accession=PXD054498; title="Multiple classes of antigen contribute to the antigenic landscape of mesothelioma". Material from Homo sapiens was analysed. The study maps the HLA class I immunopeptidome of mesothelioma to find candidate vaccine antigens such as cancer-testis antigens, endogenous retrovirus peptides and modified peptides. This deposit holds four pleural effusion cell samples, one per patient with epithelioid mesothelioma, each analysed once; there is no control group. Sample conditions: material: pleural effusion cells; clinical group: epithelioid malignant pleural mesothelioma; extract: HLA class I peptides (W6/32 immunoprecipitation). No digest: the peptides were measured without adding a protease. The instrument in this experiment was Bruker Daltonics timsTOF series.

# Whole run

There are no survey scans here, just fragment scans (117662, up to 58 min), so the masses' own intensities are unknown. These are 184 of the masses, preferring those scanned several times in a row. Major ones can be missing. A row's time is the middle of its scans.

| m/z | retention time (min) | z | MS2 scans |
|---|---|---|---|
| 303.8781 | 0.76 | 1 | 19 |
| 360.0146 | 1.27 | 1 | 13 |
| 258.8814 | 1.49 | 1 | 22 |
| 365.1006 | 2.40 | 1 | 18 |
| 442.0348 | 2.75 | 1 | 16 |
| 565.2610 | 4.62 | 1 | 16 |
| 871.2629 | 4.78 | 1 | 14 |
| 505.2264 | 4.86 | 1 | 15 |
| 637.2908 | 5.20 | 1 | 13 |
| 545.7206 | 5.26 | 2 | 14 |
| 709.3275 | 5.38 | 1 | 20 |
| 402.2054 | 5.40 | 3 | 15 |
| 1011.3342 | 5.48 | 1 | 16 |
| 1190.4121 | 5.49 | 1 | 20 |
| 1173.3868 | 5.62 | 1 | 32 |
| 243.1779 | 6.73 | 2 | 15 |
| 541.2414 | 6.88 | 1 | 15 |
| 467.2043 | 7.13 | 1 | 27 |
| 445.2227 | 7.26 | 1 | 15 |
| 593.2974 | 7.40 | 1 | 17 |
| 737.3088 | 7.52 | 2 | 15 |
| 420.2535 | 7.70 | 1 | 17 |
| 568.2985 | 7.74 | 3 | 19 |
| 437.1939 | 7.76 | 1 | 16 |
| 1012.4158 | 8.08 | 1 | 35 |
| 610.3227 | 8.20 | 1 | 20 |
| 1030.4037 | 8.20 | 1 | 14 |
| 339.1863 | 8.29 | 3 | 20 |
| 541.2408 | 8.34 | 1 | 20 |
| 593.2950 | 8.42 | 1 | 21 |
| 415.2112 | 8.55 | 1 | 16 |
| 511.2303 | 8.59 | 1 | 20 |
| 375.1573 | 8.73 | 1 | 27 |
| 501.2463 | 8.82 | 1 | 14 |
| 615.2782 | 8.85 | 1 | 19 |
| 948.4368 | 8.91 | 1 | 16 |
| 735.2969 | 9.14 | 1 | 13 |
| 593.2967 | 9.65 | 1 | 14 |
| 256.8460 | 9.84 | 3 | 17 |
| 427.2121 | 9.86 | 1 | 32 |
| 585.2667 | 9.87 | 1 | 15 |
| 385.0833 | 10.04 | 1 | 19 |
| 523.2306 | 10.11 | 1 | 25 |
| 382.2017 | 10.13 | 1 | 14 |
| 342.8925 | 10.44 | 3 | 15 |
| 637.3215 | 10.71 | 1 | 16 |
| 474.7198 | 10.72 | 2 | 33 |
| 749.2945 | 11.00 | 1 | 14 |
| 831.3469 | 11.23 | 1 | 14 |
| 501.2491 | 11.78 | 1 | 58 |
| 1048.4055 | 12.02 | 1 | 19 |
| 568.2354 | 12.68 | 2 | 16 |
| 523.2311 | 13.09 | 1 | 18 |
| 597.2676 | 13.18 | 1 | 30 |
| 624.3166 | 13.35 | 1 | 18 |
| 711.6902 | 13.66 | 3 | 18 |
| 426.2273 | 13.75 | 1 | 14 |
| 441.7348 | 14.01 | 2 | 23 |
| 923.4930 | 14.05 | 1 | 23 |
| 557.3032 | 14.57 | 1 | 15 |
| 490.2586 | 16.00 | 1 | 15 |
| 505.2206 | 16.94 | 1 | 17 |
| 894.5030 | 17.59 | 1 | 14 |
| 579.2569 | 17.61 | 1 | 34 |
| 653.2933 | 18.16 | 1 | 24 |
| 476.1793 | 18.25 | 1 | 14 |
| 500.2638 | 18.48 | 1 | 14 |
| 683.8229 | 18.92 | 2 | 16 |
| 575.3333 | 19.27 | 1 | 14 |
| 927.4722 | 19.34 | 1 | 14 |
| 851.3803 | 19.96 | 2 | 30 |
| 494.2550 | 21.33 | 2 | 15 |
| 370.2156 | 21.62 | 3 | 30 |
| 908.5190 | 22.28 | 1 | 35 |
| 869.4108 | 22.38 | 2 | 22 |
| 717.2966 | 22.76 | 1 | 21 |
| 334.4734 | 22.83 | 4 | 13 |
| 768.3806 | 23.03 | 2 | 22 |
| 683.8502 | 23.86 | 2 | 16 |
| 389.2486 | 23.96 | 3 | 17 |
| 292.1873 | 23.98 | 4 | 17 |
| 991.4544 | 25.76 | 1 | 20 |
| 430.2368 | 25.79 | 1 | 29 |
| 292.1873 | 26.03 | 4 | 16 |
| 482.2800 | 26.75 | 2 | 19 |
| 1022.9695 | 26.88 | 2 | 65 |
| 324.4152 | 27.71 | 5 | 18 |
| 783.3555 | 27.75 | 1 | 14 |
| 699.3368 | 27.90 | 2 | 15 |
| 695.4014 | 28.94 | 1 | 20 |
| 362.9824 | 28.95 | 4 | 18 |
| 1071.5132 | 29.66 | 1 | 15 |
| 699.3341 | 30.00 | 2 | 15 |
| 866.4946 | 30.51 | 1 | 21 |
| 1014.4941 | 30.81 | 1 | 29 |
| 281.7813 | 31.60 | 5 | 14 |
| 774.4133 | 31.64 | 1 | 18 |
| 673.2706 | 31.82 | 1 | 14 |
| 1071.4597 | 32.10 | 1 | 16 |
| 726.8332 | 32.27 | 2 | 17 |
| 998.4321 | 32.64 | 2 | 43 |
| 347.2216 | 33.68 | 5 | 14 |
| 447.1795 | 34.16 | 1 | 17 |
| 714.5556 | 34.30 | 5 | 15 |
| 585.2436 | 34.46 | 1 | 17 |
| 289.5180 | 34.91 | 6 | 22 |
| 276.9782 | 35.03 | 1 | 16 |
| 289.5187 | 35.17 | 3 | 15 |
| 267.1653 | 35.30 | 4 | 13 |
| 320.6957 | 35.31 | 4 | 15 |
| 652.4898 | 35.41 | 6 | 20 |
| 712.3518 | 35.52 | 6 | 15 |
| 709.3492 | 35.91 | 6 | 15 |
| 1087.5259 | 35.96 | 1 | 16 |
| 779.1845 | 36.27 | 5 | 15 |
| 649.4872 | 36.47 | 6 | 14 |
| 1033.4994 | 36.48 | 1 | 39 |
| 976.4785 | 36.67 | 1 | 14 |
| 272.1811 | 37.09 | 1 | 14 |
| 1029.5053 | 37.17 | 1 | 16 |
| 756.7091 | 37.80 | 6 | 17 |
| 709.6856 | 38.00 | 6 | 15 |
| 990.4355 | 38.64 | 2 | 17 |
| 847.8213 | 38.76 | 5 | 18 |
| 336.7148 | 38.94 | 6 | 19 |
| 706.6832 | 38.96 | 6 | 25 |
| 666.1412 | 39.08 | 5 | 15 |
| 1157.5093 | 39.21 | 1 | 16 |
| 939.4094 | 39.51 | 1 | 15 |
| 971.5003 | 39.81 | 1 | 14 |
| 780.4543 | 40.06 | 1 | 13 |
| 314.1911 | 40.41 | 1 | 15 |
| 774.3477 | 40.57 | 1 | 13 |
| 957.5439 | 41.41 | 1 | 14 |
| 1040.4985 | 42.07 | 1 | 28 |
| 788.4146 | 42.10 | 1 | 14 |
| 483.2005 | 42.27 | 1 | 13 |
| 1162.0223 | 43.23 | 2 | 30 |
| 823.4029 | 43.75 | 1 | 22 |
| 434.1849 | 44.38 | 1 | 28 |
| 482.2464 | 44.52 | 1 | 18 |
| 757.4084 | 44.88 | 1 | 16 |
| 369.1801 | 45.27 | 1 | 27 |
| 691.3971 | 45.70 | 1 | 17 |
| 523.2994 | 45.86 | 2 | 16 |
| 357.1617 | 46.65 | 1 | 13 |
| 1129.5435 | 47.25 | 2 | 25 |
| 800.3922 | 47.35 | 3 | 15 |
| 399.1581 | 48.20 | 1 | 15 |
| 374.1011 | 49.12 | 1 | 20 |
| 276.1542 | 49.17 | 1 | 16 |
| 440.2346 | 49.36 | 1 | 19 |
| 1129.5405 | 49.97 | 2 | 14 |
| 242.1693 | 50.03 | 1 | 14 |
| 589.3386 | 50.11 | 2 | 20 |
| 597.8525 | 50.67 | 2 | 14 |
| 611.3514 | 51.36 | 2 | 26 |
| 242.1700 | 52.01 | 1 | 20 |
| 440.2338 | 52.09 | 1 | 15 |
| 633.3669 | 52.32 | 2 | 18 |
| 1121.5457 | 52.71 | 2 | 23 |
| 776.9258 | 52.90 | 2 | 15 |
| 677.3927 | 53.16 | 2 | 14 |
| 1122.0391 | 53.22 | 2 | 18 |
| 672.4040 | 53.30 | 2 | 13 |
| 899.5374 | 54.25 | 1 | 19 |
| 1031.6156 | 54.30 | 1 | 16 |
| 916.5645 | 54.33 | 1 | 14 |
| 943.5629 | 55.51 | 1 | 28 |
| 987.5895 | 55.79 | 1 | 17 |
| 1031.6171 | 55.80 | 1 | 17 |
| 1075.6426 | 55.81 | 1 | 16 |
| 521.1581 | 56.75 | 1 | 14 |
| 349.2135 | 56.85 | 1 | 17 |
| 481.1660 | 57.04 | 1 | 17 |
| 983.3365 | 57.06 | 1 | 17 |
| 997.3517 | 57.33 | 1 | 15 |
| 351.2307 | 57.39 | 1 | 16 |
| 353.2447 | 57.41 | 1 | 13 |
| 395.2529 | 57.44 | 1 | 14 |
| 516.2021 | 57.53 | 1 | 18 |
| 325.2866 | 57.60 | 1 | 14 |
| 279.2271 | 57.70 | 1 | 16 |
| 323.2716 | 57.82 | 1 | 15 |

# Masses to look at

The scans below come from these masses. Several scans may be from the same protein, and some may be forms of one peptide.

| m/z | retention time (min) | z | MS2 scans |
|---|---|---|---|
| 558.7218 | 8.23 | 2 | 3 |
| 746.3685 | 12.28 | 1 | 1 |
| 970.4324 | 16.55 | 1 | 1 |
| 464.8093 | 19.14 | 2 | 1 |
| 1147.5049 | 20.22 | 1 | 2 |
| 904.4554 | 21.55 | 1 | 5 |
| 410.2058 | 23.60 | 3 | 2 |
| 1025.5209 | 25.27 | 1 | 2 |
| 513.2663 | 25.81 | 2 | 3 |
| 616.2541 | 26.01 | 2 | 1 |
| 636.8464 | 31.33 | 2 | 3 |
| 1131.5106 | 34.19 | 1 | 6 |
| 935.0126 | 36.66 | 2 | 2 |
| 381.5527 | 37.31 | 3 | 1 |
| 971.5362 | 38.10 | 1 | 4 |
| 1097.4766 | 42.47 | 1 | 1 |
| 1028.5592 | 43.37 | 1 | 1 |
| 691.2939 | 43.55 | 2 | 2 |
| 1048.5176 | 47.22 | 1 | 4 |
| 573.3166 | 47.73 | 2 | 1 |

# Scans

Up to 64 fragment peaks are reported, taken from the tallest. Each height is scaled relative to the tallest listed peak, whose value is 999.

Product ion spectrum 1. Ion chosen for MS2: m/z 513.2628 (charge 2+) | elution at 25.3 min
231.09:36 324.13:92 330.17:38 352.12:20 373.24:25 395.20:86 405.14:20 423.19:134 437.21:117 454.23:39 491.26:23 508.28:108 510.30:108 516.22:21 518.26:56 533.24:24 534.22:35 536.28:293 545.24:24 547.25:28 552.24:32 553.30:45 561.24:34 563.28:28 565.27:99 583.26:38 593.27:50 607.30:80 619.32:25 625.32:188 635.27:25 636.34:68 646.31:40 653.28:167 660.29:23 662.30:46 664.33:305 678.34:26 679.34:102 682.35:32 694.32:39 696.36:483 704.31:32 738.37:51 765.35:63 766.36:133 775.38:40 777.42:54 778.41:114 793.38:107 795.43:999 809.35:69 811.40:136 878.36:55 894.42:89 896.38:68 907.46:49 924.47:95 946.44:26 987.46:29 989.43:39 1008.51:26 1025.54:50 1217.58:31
Call: TEVADHIQL
Assignment confidence: very strong
From: E3 ubiquitin-protein ligase TRIM23 (TRIM23, P36406)
Peak annotations: 373.24 (y_3+); 510.30 (y_4+); 625.32 (y_5+); 696.36 (y_6+); 795.43 (y_7+); 924.47 (y_8+); 231.09 (b_2+); 330.17 (b_3+); 516.22 (b_5+); 653.28 (b_6+); 766.36 (b_7+); 894.42 (b_8+); 607.30 (y_5-H2O+); 678.34 (y_6-H2O+); 679.34 (y_6-NH3+); 777.42 (y_7-H2O+); 778.41 (y_7-NH3+); 907.46 (y_8-NH3+); 454.23 (y_8-NH3++); 635.27 (b_6-H2O+); 738.37 (a_7+); 324.13 (int(ADH)); 423.19 (int(VADH)); 437.21 (int(ADHI))
Another precursor seems to contribute: SEFKAMDSI/2 at m/z 514.24, with 563.28 (b_5+); 664.33 (y_6+); 694.32 (b_6+); 809.35 (b_7+); 811.40 (y_7+); 896.38 (b_8+)

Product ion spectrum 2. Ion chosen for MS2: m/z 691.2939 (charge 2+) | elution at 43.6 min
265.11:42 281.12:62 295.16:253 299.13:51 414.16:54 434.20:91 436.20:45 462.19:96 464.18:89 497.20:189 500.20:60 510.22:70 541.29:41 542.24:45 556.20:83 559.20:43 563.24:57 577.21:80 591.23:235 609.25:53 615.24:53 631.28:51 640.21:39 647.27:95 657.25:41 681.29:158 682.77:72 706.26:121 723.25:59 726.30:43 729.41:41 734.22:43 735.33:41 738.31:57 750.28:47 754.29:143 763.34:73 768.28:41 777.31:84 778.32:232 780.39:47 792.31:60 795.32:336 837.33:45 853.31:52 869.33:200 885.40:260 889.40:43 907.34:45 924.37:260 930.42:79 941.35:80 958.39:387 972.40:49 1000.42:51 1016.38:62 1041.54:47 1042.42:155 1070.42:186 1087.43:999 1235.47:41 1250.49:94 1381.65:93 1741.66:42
Call: FAYDPSNYEYL
Assignment confidence: very strong
From: Armadillo repeat-containing protein 7 (ARMC7, Q9H6L4)
Peak annotations: 295.16 (y_2+); 885.40 (y_7+); 1000.42 (y_8+); 497.20 (b_4+); 681.29 (b_6+); 795.32 (b_7+); 958.39 (b_8+); 1087.43 (b_9+); 1250.49 (b_10+); 777.31 (b_7-H2O+); 778.32 (b_7-NH3+); 941.35 (b_8-NH3+); 1070.42 (b_9-NH3+); 682.77 (parent-NH3++); 414.16 (int(DPSN)); 462.19 (int(PSNY)); 591.23 (int(PSNYE)); 754.29 (int(PSNYEY))

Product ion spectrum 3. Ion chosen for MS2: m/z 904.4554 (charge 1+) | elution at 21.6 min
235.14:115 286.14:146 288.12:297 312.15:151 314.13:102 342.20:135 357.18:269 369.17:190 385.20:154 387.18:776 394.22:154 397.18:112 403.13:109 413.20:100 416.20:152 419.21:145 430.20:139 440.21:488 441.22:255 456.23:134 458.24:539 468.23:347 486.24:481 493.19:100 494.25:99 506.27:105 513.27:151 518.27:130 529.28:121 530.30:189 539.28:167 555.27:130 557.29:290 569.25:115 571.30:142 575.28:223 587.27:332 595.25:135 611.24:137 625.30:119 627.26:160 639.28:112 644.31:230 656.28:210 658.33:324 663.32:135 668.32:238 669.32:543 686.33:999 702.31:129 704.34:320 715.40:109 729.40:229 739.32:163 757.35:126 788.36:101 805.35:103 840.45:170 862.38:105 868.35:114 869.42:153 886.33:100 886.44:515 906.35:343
Call: VTEGVAESL
Assignment confidence: very strong
From: HLA class II histocompatibility antigen, DP alpha 1 chain (HLA-DPA1, P20036)
Peak annotations: 419.21 (y_4+); 518.27 (y_5+); 575.28 (y_6+); 704.34 (y_7+); 387.18 (b_4+); 486.24 (b_5+); 557.29 (b_6+); 686.33 (b_7+); 369.17 (b_4-H2O+); 468.23 (b_5-H2O+); 539.28 (b_6-H2O+); 668.32 (b_7-H2O+); 658.33 (a_7+); 886.44 (parent-H2O+); 286.14 (int(EGV)); 288.12 (int(TEG))

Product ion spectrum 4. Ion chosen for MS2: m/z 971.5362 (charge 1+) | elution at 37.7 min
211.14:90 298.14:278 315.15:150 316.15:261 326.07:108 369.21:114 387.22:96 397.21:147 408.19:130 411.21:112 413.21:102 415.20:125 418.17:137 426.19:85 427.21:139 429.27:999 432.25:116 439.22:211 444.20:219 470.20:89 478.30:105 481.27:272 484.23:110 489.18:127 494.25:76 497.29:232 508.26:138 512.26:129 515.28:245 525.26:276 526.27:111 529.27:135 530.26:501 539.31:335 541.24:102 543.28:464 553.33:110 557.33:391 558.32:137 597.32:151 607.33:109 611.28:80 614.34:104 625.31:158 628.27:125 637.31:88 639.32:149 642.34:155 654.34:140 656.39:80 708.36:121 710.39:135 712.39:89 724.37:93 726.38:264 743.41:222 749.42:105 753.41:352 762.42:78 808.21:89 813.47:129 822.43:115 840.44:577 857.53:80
Call: VESVQPLSL
Assignment confidence: very strong
From: Ran guanine nucleotide release factor (RANGRF, Q9HD47)
Peak annotations: 429.27 (y_4+); 557.33 (y_5+); 656.39 (y_6+); 743.41 (y_7+); 316.15 (b_3+); 543.28 (b_5+); 753.41 (b_7+); 840.44 (b_8+); 539.31 (y_5-H2O+); 397.21 (b_4-H2O+); 525.26 (b_5-H2O+); 822.43 (b_8-H2O+); 515.28 (a_5+); 211.14 (int(PL)); 444.20 (int(ESVQ)); 558.32 (y_5+ M+1)

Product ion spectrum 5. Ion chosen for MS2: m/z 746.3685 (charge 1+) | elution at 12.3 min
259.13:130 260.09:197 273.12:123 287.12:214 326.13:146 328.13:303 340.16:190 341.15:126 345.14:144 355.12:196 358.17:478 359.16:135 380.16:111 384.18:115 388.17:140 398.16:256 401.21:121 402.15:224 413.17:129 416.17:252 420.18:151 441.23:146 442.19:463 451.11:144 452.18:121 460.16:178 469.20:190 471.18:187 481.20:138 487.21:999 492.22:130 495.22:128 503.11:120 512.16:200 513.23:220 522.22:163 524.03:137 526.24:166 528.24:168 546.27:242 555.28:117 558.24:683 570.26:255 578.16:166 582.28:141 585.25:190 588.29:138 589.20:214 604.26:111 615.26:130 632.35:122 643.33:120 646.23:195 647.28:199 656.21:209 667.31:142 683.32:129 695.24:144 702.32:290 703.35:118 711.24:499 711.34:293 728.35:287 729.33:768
Call: EASAGAIQ
Assignment confidence: moderate
Other contenders: AESGAAAGL [very weak]
Peak annotations (top candidate): 546.27 (y_6+); 359.16 (b_4+); 416.17 (b_5+); 487.21 (b_6+); 341.15 (b_4-H2O+); 398.16 (b_5-H2O+); 469.20 (b_6-H2O+); 582.28 (b_7-H2O+); 728.35 (parent-H2O+); 729.33 (parent-NH3+)

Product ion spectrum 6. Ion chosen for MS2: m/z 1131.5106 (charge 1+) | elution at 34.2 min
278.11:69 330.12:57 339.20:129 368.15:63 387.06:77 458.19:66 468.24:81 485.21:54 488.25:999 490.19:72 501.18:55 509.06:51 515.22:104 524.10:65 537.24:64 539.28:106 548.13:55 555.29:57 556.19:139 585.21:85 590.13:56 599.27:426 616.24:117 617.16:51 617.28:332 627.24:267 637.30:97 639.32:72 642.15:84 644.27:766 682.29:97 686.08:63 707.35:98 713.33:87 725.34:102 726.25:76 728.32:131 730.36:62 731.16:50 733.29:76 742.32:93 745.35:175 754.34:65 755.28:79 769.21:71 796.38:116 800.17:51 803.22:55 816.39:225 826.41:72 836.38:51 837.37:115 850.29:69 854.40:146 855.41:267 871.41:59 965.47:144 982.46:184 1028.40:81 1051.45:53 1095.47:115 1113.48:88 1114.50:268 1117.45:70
Call: WEAQEPIQM
Assignment confidence: very strong
From: HLA class II histocompatibility antigen, DP alpha 1 chain (HLA-DPA1, P20036)
Peak annotations: 488.25 (y_4+); 617.28 (y_5+); 745.35 (y_6+); 816.39 (y_7+); 515.22 (b_4+); 644.27 (b_5+); 854.40 (b_7+); 982.46 (b_8+); 728.32 (y_6-NH3+); 627.24 (b_5-NH3+); 836.38 (b_7-H2O+); 837.37 (b_7-NH3+); 826.41 (a_7+); 1113.48 (parent-H2O+); 339.20 (int(PIQ)); 458.19 (int(EAQE)); 468.24 (int(QEPI))

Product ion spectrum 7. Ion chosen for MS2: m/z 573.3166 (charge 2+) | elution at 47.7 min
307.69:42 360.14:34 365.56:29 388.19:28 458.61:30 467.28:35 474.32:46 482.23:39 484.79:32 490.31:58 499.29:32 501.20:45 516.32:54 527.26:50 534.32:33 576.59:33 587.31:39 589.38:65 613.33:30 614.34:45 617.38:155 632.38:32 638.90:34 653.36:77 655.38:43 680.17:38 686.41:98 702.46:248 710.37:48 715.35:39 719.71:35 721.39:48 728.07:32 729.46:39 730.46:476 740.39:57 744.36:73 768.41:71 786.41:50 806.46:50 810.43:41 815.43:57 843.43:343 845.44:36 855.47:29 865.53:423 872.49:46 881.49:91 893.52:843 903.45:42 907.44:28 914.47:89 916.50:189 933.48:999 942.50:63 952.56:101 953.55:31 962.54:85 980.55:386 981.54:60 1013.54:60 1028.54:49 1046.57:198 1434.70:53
Call: VIFRTLYSF
Assignment confidence: very strong
From: Regulator of nonsense transcripts 2 (UPF2, Q9HAU5)
Peak annotations: 786.41 (y_6+); 933.48 (y_7+); 1046.57 (y_8+); 516.32 (b_4+); 617.38 (b_5+); 730.46 (b_6+); 893.52 (b_7+); 980.55 (b_8+); 768.41 (y_6-H2O+); 1028.54 (y_8-H2O+); 962.54 (b_8-H2O+); 589.38 (a_5+); 702.46 (a_6+); 865.53 (a_7+); 952.56 (a_8+); 953.55 (a_8+ M+1); 981.54 (b_8+ M+1)

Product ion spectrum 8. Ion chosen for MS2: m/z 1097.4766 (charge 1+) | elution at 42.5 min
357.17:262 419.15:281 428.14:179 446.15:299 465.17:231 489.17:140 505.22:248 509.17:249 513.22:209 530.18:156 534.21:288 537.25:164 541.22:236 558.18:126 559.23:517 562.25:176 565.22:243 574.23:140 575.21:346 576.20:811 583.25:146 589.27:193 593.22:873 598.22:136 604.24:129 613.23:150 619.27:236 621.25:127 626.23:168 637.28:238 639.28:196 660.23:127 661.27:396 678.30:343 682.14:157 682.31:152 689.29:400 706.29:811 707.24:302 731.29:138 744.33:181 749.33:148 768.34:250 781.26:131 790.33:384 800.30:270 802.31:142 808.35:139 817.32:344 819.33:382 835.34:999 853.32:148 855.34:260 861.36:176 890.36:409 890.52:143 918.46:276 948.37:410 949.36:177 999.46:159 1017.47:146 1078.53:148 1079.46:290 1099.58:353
Call: LESNDFEML
Assignment confidence: strong
From: WD repeat-containing protein 43 (WDR43, Q15061)
Peak annotations: 855.34 (y_7+); 559.23 (b_5+); 706.29 (b_6+); 835.34 (b_7+); 541.22 (b_5-H2O+); 817.32 (b_7-H2O+); 948.37 (b_8-H2O+); 949.36 (b_8-NH3+); 678.30 (a_6+); 1079.46 (parent-H2O+); 446.15 (int(ESND))

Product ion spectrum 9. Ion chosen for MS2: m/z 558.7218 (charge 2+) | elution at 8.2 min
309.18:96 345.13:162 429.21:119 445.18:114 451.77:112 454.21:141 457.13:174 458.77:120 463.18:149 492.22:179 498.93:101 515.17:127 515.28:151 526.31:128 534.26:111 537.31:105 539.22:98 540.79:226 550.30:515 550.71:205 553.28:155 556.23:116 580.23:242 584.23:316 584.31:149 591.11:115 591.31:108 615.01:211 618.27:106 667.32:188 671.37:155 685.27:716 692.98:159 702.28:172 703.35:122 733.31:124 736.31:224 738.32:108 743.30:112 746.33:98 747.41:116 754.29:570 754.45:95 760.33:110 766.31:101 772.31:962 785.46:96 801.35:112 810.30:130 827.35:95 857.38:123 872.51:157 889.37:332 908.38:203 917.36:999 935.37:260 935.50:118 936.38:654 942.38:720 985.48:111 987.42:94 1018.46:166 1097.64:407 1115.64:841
Call: no peptide assigned

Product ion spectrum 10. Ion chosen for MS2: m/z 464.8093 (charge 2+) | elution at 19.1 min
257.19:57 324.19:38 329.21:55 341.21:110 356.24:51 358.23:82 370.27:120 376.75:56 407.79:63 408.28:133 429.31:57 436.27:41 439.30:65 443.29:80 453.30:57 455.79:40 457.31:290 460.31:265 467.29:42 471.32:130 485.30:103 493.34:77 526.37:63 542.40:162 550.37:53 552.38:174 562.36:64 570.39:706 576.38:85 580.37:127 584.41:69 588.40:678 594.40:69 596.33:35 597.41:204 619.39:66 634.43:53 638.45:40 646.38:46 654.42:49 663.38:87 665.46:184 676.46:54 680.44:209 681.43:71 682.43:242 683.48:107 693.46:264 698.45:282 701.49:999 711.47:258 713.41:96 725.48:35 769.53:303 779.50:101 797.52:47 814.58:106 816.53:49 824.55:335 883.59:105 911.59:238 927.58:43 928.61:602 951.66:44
Call: NLIKKTVL
Assignment confidence: very strong
From: WD repeat-containing protein 43 (WDR43, Q15061)
Peak annotations: 460.31 (y_4+); 588.40 (y_5+); 701.49 (y_6+); 814.58 (y_7+); 407.79 (y_7++); 341.21 (b_3+); 597.41 (b_5+); 698.45 (b_6+); 797.52 (b_7+); 570.39 (y_5-H2O+); 683.48 (y_6-H2O+); 324.19 (b_3-NH3+); 580.37 (b_5-NH3+); 680.44 (b_6-H2O+); 681.43 (b_6-NH3+); 779.50 (b_7-H2O+); 769.53 (a_7+); 928.61 (parent+); 257.19 (int(KK)); 329.21 (int(KTV)); 457.31 (int(KKTV)); 471.32 (int(IKKT))

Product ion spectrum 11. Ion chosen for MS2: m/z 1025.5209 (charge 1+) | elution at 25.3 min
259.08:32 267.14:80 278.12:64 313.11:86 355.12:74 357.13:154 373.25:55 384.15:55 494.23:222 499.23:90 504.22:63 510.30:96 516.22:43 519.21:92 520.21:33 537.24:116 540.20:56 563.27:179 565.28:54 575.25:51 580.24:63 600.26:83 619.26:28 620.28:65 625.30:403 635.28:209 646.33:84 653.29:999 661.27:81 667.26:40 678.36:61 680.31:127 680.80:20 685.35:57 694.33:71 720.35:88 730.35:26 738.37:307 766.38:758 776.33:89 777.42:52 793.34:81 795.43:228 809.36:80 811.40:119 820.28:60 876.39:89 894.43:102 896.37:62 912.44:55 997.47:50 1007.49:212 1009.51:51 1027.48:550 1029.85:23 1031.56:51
Same neutral mass as scan 1, in a different charge state and at about the same time. Recurring here: that scan's b_5+, b_6+, b_7+, b_8+, y_3+, y_4+ and y_7+.
Call: TEVADHIQL
Assignment confidence: very strong
From: E3 ubiquitin-protein ligase TRIM23 (TRIM23, P36406)
Peak annotations: 373.25 (y_3+); 510.30 (y_4+); 795.43 (y_7+); 516.22 (b_5+); 653.29 (b_6+); 766.38 (b_7+); 894.43 (b_8+); 678.36 (y_6-H2O+); 777.42 (y_7-H2O+); 635.28 (b_6-H2O+); 876.39 (b_8-H2O+); 625.30 (a_6+); 738.37 (a_7+); 1007.49 (parent-H2O+); 494.23 (int(DHIQ))

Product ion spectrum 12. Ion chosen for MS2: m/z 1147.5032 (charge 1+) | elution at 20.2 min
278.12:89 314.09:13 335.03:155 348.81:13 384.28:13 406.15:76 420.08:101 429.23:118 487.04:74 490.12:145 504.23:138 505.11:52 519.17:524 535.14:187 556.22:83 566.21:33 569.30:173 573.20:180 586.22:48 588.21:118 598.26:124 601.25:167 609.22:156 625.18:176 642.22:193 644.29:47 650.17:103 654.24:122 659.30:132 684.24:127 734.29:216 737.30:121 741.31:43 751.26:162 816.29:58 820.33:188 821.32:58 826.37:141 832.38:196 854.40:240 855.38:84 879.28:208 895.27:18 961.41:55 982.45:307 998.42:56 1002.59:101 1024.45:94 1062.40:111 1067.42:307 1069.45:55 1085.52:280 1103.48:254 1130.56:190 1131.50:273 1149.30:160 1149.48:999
Compared with scan 6, the neutral mass is about 15.99 Da heavier. Recurring here: scan 6's b_7+ and b_8+. Shifted by that mass: scan 6's y_4+ to 504.23, y_7+ to 832.38.
Call: WEAQEPIQM(ox)
Assignment confidence: strong
From: HLA class II histocompatibility antigen, DP alpha 1 chain (HLA-DPA1, P20036)
Peak annotations: 504.23 (y_4+); 832.38 (y_7+); 961.41 (y_8+); 741.31 (b_6+); 854.40 (b_7+); 982.45 (b_8+); 569.30 (y_5-CH4SO+)

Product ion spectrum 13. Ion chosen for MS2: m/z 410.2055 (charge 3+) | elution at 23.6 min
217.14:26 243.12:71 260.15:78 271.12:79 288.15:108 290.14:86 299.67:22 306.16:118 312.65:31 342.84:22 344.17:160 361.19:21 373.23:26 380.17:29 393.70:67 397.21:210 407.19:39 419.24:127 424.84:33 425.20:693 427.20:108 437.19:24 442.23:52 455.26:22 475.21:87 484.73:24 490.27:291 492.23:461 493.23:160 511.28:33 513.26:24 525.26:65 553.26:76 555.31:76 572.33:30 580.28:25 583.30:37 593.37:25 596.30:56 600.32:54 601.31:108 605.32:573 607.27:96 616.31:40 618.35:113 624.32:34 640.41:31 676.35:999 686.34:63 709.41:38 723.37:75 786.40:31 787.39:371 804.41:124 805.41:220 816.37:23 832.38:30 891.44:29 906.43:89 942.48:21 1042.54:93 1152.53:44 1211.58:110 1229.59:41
Call: RMHQAIMRW
Assignment confidence: very strong
From: DNA-binding protein SMUBP-2 (IGHMBP2, P38935)
Peak annotations: 361.19 (y_2+); 492.23 (y_3+); 605.32 (y_4+); 676.35 (y_5+); 804.41 (y_6+); 288.15 (b_2+); 425.20 (b_3+); 553.26 (b_4+); 312.65 (b_5++); 344.17 (y_2-NH3+); 475.21 (y_3-NH3+); 787.39 (y_6-NH3+); 271.12 (b_2-NH3+); 407.19 (b_3-H2O+); 607.27 (b_5-NH3+); 260.15 (a_2+); 397.21 (a_3+); 525.26 (a_4+); 493.23 (y_3+ M+1)

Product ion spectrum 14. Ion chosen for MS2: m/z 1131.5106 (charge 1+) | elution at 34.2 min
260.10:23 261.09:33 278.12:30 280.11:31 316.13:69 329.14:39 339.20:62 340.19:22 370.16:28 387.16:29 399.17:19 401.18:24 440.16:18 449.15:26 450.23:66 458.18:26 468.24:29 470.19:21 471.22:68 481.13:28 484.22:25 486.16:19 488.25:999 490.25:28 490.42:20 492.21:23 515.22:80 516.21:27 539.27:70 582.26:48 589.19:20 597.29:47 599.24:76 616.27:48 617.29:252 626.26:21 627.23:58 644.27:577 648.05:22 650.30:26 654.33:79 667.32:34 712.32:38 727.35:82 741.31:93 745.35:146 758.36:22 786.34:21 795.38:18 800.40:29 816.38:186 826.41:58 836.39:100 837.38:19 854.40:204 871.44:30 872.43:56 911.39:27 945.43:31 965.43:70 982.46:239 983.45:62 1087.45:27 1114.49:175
Same precursor as scan 6 and at about the same time. Shared peaks include scan 6's b_4+, b_5+, b_7+, b_8+, y_4+, y_5+, y_6+ and y_7+.
Call: WEAQEPIQM
Assignment confidence: very strong
From: HLA class II histocompatibility antigen, DP alpha 1 chain (HLA-DPA1, P20036)
Peak annotations: 278.12 (y_2+); 488.25 (y_4+); 617.29 (y_5+); 745.35 (y_6+); 816.38 (y_7+); 945.43 (y_8+); 316.13 (b_2+); 387.16 (b_3+); 515.22 (b_4+); 644.27 (b_5+); 741.31 (b_6+); 854.40 (b_7+); 982.46 (b_8+); 471.22 (y_4-NH3+); 727.35 (y_6-H2O+); 626.26 (b_5-H2O+); 627.23 (b_5-NH3+); 836.39 (b_7-H2O+); 837.38 (b_7-NH3+); 965.43 (b_8-NH3+); 616.27 (a_5+); 826.41 (a_7+); 1114.49 (parent-NH3+); 329.14 (int(EAQ)); 339.20 (int(PIQ)); 458.18 (int(EAQE)); 468.24 (int(QEPI)); 983.45 (b_8+ M+1)

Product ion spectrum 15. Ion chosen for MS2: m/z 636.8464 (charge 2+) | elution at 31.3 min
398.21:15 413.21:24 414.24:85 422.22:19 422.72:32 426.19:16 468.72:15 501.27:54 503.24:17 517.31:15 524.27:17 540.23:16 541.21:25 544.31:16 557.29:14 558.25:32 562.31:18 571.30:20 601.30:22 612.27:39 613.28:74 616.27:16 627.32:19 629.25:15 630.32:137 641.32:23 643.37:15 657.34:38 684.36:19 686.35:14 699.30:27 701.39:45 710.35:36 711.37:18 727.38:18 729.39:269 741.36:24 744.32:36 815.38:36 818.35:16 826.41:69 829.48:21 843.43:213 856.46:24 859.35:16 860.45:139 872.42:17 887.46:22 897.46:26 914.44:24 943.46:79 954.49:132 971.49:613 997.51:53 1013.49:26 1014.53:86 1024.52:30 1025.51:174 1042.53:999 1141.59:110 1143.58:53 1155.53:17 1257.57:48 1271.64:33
Call: KVWSEVNQAVL
Assignment confidence: very strong
From: Glucose-induced degradation protein 8 homolog (GID8, Q9NWU2)
Peak annotations: 544.31 (y_5+); 643.37 (y_6+); 414.24 (b_3+); 501.27 (b_4+); 630.32 (b_5+); 729.39 (b_6+); 843.43 (b_7+); 422.22 (b_7++); 971.49 (b_8+); 1042.53 (b_9+); 1141.59 (b_10+); 571.30 (b_10++); 613.28 (b_5-NH3+); 711.37 (b_6-H2O+); 826.41 (b_7-NH3+); 413.21 (b_7-H2O++); 1024.52 (b_9-H2O+); 1025.51 (b_9-NH3+); 562.31 (b_10-H2O++); 701.39 (a_6+); 1014.53 (a_9+)

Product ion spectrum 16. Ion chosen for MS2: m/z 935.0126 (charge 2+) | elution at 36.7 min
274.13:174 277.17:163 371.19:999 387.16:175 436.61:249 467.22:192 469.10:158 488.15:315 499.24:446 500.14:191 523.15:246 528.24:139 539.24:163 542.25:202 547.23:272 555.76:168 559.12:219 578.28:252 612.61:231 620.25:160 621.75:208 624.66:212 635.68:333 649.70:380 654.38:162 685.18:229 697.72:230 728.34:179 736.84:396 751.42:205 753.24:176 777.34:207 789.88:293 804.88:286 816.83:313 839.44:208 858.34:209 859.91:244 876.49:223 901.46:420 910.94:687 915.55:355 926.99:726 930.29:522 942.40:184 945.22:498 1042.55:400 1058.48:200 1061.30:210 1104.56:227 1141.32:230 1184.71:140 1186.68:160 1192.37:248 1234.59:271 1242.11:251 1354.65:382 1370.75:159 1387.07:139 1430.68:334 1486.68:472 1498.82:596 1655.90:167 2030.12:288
Call: none found

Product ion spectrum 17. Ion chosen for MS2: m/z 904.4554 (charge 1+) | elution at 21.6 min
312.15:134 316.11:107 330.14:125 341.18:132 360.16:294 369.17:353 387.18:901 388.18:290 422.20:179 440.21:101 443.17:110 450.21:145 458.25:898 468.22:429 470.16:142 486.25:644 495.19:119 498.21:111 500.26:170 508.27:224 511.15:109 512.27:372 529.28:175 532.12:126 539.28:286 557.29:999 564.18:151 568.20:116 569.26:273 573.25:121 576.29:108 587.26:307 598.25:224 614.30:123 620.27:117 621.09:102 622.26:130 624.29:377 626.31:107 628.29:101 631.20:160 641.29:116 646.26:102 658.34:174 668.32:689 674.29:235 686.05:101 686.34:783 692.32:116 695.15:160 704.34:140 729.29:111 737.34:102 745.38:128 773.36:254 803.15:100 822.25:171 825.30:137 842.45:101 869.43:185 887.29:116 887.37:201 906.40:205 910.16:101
Same precursor as scan 3 and at about the same time. Shared peaks include scan 3's b_4+, b_5+, b_6+, b_7+ and y_7+.
Call: VTEGVAESL
Assignment confidence: strong
Other contenders: GIDTIGESI [very weak]
From: HLA class II histocompatibility antigen, DP alpha 1 chain (HLA-DPA1, P20036)
Peak annotations (top candidate): 704.34 (y_7+); 387.18 (b_4+); 486.25 (b_5+); 557.29 (b_6+); 686.34 (b_7+); 773.36 (b_8+); 500.26 (y_5-H2O+); 369.17 (b_4-H2O+); 539.28 (b_6-H2O+); 668.32 (b_7-H2O+); 658.34 (a_7+)

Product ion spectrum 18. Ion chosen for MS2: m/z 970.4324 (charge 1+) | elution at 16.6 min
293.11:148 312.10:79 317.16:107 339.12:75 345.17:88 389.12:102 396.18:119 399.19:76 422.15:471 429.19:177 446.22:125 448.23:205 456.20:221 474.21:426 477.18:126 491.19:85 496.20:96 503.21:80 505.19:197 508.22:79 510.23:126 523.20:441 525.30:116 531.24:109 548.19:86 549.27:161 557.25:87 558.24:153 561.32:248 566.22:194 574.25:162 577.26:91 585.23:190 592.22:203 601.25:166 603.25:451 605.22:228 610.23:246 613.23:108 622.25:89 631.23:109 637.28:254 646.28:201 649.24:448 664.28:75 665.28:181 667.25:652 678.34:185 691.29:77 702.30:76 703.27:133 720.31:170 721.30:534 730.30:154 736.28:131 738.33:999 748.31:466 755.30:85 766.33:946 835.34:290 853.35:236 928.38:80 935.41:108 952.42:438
Call: YEETSGVSV
Assignment confidence: very strong
From: V-type proton ATPase catalytic subunit A (ATP6V1A, P38606)
Peak annotations: 448.23 (y_5+); 549.27 (y_6+); 678.34 (y_7+); 293.11 (b_2+); 422.15 (b_3+); 523.20 (b_4+); 610.23 (b_5+); 667.25 (b_6+); 766.33 (b_7+); 853.35 (b_8+); 505.19 (b_4-H2O+); 592.22 (b_5-H2O+); 649.24 (b_6-H2O+); 748.31 (b_7-H2O+); 835.34 (b_8-H2O+); 738.33 (a_7+); 952.42 (parent-H2O+); 345.17 (int(TSGV))

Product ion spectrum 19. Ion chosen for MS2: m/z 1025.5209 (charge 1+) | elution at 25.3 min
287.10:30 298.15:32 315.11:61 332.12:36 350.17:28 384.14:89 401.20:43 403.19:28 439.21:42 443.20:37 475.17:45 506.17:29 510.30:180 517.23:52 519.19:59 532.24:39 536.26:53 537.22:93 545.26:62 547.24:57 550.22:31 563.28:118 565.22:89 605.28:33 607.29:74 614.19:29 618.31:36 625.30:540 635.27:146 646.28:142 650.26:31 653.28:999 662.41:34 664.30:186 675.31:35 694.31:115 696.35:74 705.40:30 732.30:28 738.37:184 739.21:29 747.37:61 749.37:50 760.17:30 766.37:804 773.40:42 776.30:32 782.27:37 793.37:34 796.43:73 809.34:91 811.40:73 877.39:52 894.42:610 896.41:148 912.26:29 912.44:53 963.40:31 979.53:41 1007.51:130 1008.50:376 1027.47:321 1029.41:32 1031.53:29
The same precursor as scan 11 and at about the same time. Shared peaks include that scan's b_6+, b_7+, b_8+ and y_4+.
Call: TEVADHIQL
Assignment confidence: strong
Other contenders: ITADDLHQL [very weak]
From: E3 ubiquitin-protein ligase TRIM23 (TRIM23, P36406)
Peak annotations (top candidate): 510.30 (y_4+); 696.35 (y_6+); 401.20 (b_4+); 653.28 (b_6+); 766.37 (b_7+); 894.42 (b_8+); 635.27 (b_6-H2O+); 877.39 (b_8-NH3+); 738.37 (a_7+); 1007.51 (parent-H2O+); 1008.50 (parent-NH3+)

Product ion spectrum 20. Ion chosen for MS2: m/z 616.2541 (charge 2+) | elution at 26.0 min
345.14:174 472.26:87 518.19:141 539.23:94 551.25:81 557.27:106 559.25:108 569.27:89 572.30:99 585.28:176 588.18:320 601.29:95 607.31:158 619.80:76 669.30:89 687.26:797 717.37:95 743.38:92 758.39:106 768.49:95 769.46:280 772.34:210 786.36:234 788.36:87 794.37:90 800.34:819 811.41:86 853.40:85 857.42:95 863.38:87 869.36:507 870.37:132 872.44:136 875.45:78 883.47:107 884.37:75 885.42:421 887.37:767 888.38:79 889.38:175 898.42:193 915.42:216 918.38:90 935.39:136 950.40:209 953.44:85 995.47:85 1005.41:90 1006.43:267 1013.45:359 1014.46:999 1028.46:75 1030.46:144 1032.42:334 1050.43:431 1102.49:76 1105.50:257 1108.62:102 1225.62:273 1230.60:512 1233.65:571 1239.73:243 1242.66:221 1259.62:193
Call: none found

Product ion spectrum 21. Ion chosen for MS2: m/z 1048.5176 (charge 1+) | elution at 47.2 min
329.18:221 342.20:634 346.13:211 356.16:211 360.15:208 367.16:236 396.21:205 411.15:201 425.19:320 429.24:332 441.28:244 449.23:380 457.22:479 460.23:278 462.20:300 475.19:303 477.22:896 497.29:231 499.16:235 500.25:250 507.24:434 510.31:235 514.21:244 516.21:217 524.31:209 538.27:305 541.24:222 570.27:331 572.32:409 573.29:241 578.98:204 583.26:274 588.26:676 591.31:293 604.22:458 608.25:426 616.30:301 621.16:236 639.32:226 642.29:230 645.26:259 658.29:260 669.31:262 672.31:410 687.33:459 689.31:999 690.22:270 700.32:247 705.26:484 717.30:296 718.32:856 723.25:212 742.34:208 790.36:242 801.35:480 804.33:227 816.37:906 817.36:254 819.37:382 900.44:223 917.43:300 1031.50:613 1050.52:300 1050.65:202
Call: VELVDMETL
Assignment confidence: very strong
From: C-Jun-amino-terminal kinase-interacting protein 2 (MAPK8IP2, Q13387)
Peak annotations: 608.25 (y_5+); 342.20 (b_3+); 441.28 (b_4+); 687.33 (b_6+); 816.37 (b_7+); 917.43 (b_8+); 689.31 (y_6-H2O+); 538.27 (b_5-H2O+); 669.31 (b_6-H2O+); 1031.50 (parent-NH3+); 475.19 (int(VDME)); 817.36 (b_7+ M+1)

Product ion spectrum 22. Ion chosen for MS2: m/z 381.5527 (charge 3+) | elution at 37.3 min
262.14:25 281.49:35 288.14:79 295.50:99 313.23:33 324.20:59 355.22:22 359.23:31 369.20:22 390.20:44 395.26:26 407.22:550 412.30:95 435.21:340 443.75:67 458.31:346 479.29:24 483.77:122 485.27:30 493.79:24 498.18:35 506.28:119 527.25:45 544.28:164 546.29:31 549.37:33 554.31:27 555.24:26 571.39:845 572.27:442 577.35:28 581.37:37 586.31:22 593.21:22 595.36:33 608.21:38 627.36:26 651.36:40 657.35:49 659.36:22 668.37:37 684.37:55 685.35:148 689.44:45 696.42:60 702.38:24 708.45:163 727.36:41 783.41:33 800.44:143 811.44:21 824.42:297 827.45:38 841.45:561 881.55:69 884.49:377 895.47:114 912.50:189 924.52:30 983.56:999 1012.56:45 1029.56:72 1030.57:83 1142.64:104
Call: RMFHIRAVI
Assignment confidence: very strong
From: HLA class II histocompatibility antigen, DP alpha 1 chain (HLA-DPA1, P20036)
Peak annotations: 458.31 (y_4+); 571.39 (y_5+); 708.45 (y_6+); 288.14 (b_2+); 435.21 (b_3+); 572.27 (b_4+); 685.35 (b_5+); 841.45 (b_6+); 912.50 (b_7+); 506.28 (b_8++); 555.24 (b_4-NH3+); 824.42 (b_6-NH3+); 895.47 (b_7-NH3+); 407.22 (a_3+); 544.28 (a_4+); 657.35 (a_5+); 884.49 (a_7+); 1142.64 (parent+); 554.31 (int(FHIR))

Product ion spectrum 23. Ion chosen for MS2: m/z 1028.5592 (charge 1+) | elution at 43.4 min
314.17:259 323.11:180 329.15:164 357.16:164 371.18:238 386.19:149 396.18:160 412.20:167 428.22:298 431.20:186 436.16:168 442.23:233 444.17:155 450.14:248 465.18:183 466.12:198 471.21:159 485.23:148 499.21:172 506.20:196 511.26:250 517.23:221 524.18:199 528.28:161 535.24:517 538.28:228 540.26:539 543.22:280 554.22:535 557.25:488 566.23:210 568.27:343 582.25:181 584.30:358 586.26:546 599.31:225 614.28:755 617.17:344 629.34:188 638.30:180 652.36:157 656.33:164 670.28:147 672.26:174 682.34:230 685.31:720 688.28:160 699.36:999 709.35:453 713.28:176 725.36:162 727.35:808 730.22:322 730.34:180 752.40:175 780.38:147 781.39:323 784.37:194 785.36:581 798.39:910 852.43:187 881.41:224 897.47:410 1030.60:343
Call: AEIGADGIAVI
Assignment confidence: strong
From: N-acetylneuraminate lyase (NPL, Q9BXD5)
Peak annotations: 314.17 (b_3+); 371.18 (b_4+); 442.23 (b_5+); 557.25 (b_6+); 614.28 (b_7+); 727.35 (b_8+); 798.39 (b_9+); 897.47 (b_10+); 709.35 (b_8-H2O+); 780.38 (b_9-H2O+); 699.36 (a_8+)

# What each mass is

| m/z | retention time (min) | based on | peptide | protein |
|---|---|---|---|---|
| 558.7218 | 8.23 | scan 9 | unknown | - |
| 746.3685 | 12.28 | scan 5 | EASAGAIQ (uncertain) | - |
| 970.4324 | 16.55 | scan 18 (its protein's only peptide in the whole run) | YEETSGVSV | ATP6V1A (rests on one peptide) |
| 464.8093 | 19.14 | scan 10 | NLIKKTVL | WDR43 |
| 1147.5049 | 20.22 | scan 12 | WEAQEPIQM(ox) | HLA-DPA1 |
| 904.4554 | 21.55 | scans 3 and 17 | VTEGVAESL | HLA-DPA1 |
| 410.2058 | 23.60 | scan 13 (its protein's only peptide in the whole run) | RMHQAIMRW | IGHMBP2 (rests on one peptide) |
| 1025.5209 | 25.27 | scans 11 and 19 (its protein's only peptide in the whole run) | TEVADHIQL | TRIM23 (rests on one peptide) |
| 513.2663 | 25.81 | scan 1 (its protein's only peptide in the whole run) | TEVADHIQL | TRIM23 (rests on one peptide) |
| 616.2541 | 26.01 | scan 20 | unknown | - |
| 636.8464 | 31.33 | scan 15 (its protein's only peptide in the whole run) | KVWSEVNQAVL | GID8 (rests on one peptide) |
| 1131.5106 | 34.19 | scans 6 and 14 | WEAQEPIQM | HLA-DPA1 |
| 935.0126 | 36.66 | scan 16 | unknown | - |
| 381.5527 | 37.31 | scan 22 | RMFHIRAVI | HLA-DPA1 |
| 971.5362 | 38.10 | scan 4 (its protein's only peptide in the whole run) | VESVQPLSL | RANGRF (rests on one peptide) |
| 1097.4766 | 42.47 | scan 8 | LESNDFEML | WDR43 |
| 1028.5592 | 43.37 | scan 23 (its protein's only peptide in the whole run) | AEIGADGIAVI | NPL (rests on one peptide) |
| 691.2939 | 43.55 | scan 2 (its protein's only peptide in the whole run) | FAYDPSNYEYL | ARMC7 (rests on one peptide) |
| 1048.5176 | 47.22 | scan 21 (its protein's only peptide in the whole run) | VELVDMETL | MAPK8IP2 (rests on one peptide) |
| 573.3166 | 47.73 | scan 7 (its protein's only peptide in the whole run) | VIFRTLYSF | UPF2 (rests on one peptide) |

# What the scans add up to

- Scans 3, 6, 12, 14, 17 and 22: 3 peptides of HLA class II histocompatibility antigen, DP alpha 1 chain (HLA-DPA1, P20036). These scans cover residues 6-14, 159-167 and 209-217 of its 260 residues.
- Scans 8 and 10: 2 peptides of WD repeat-containing protein 43 (WDR43, Q15061). These scans cover residues 470-478 and 488-495 of its 677 residues.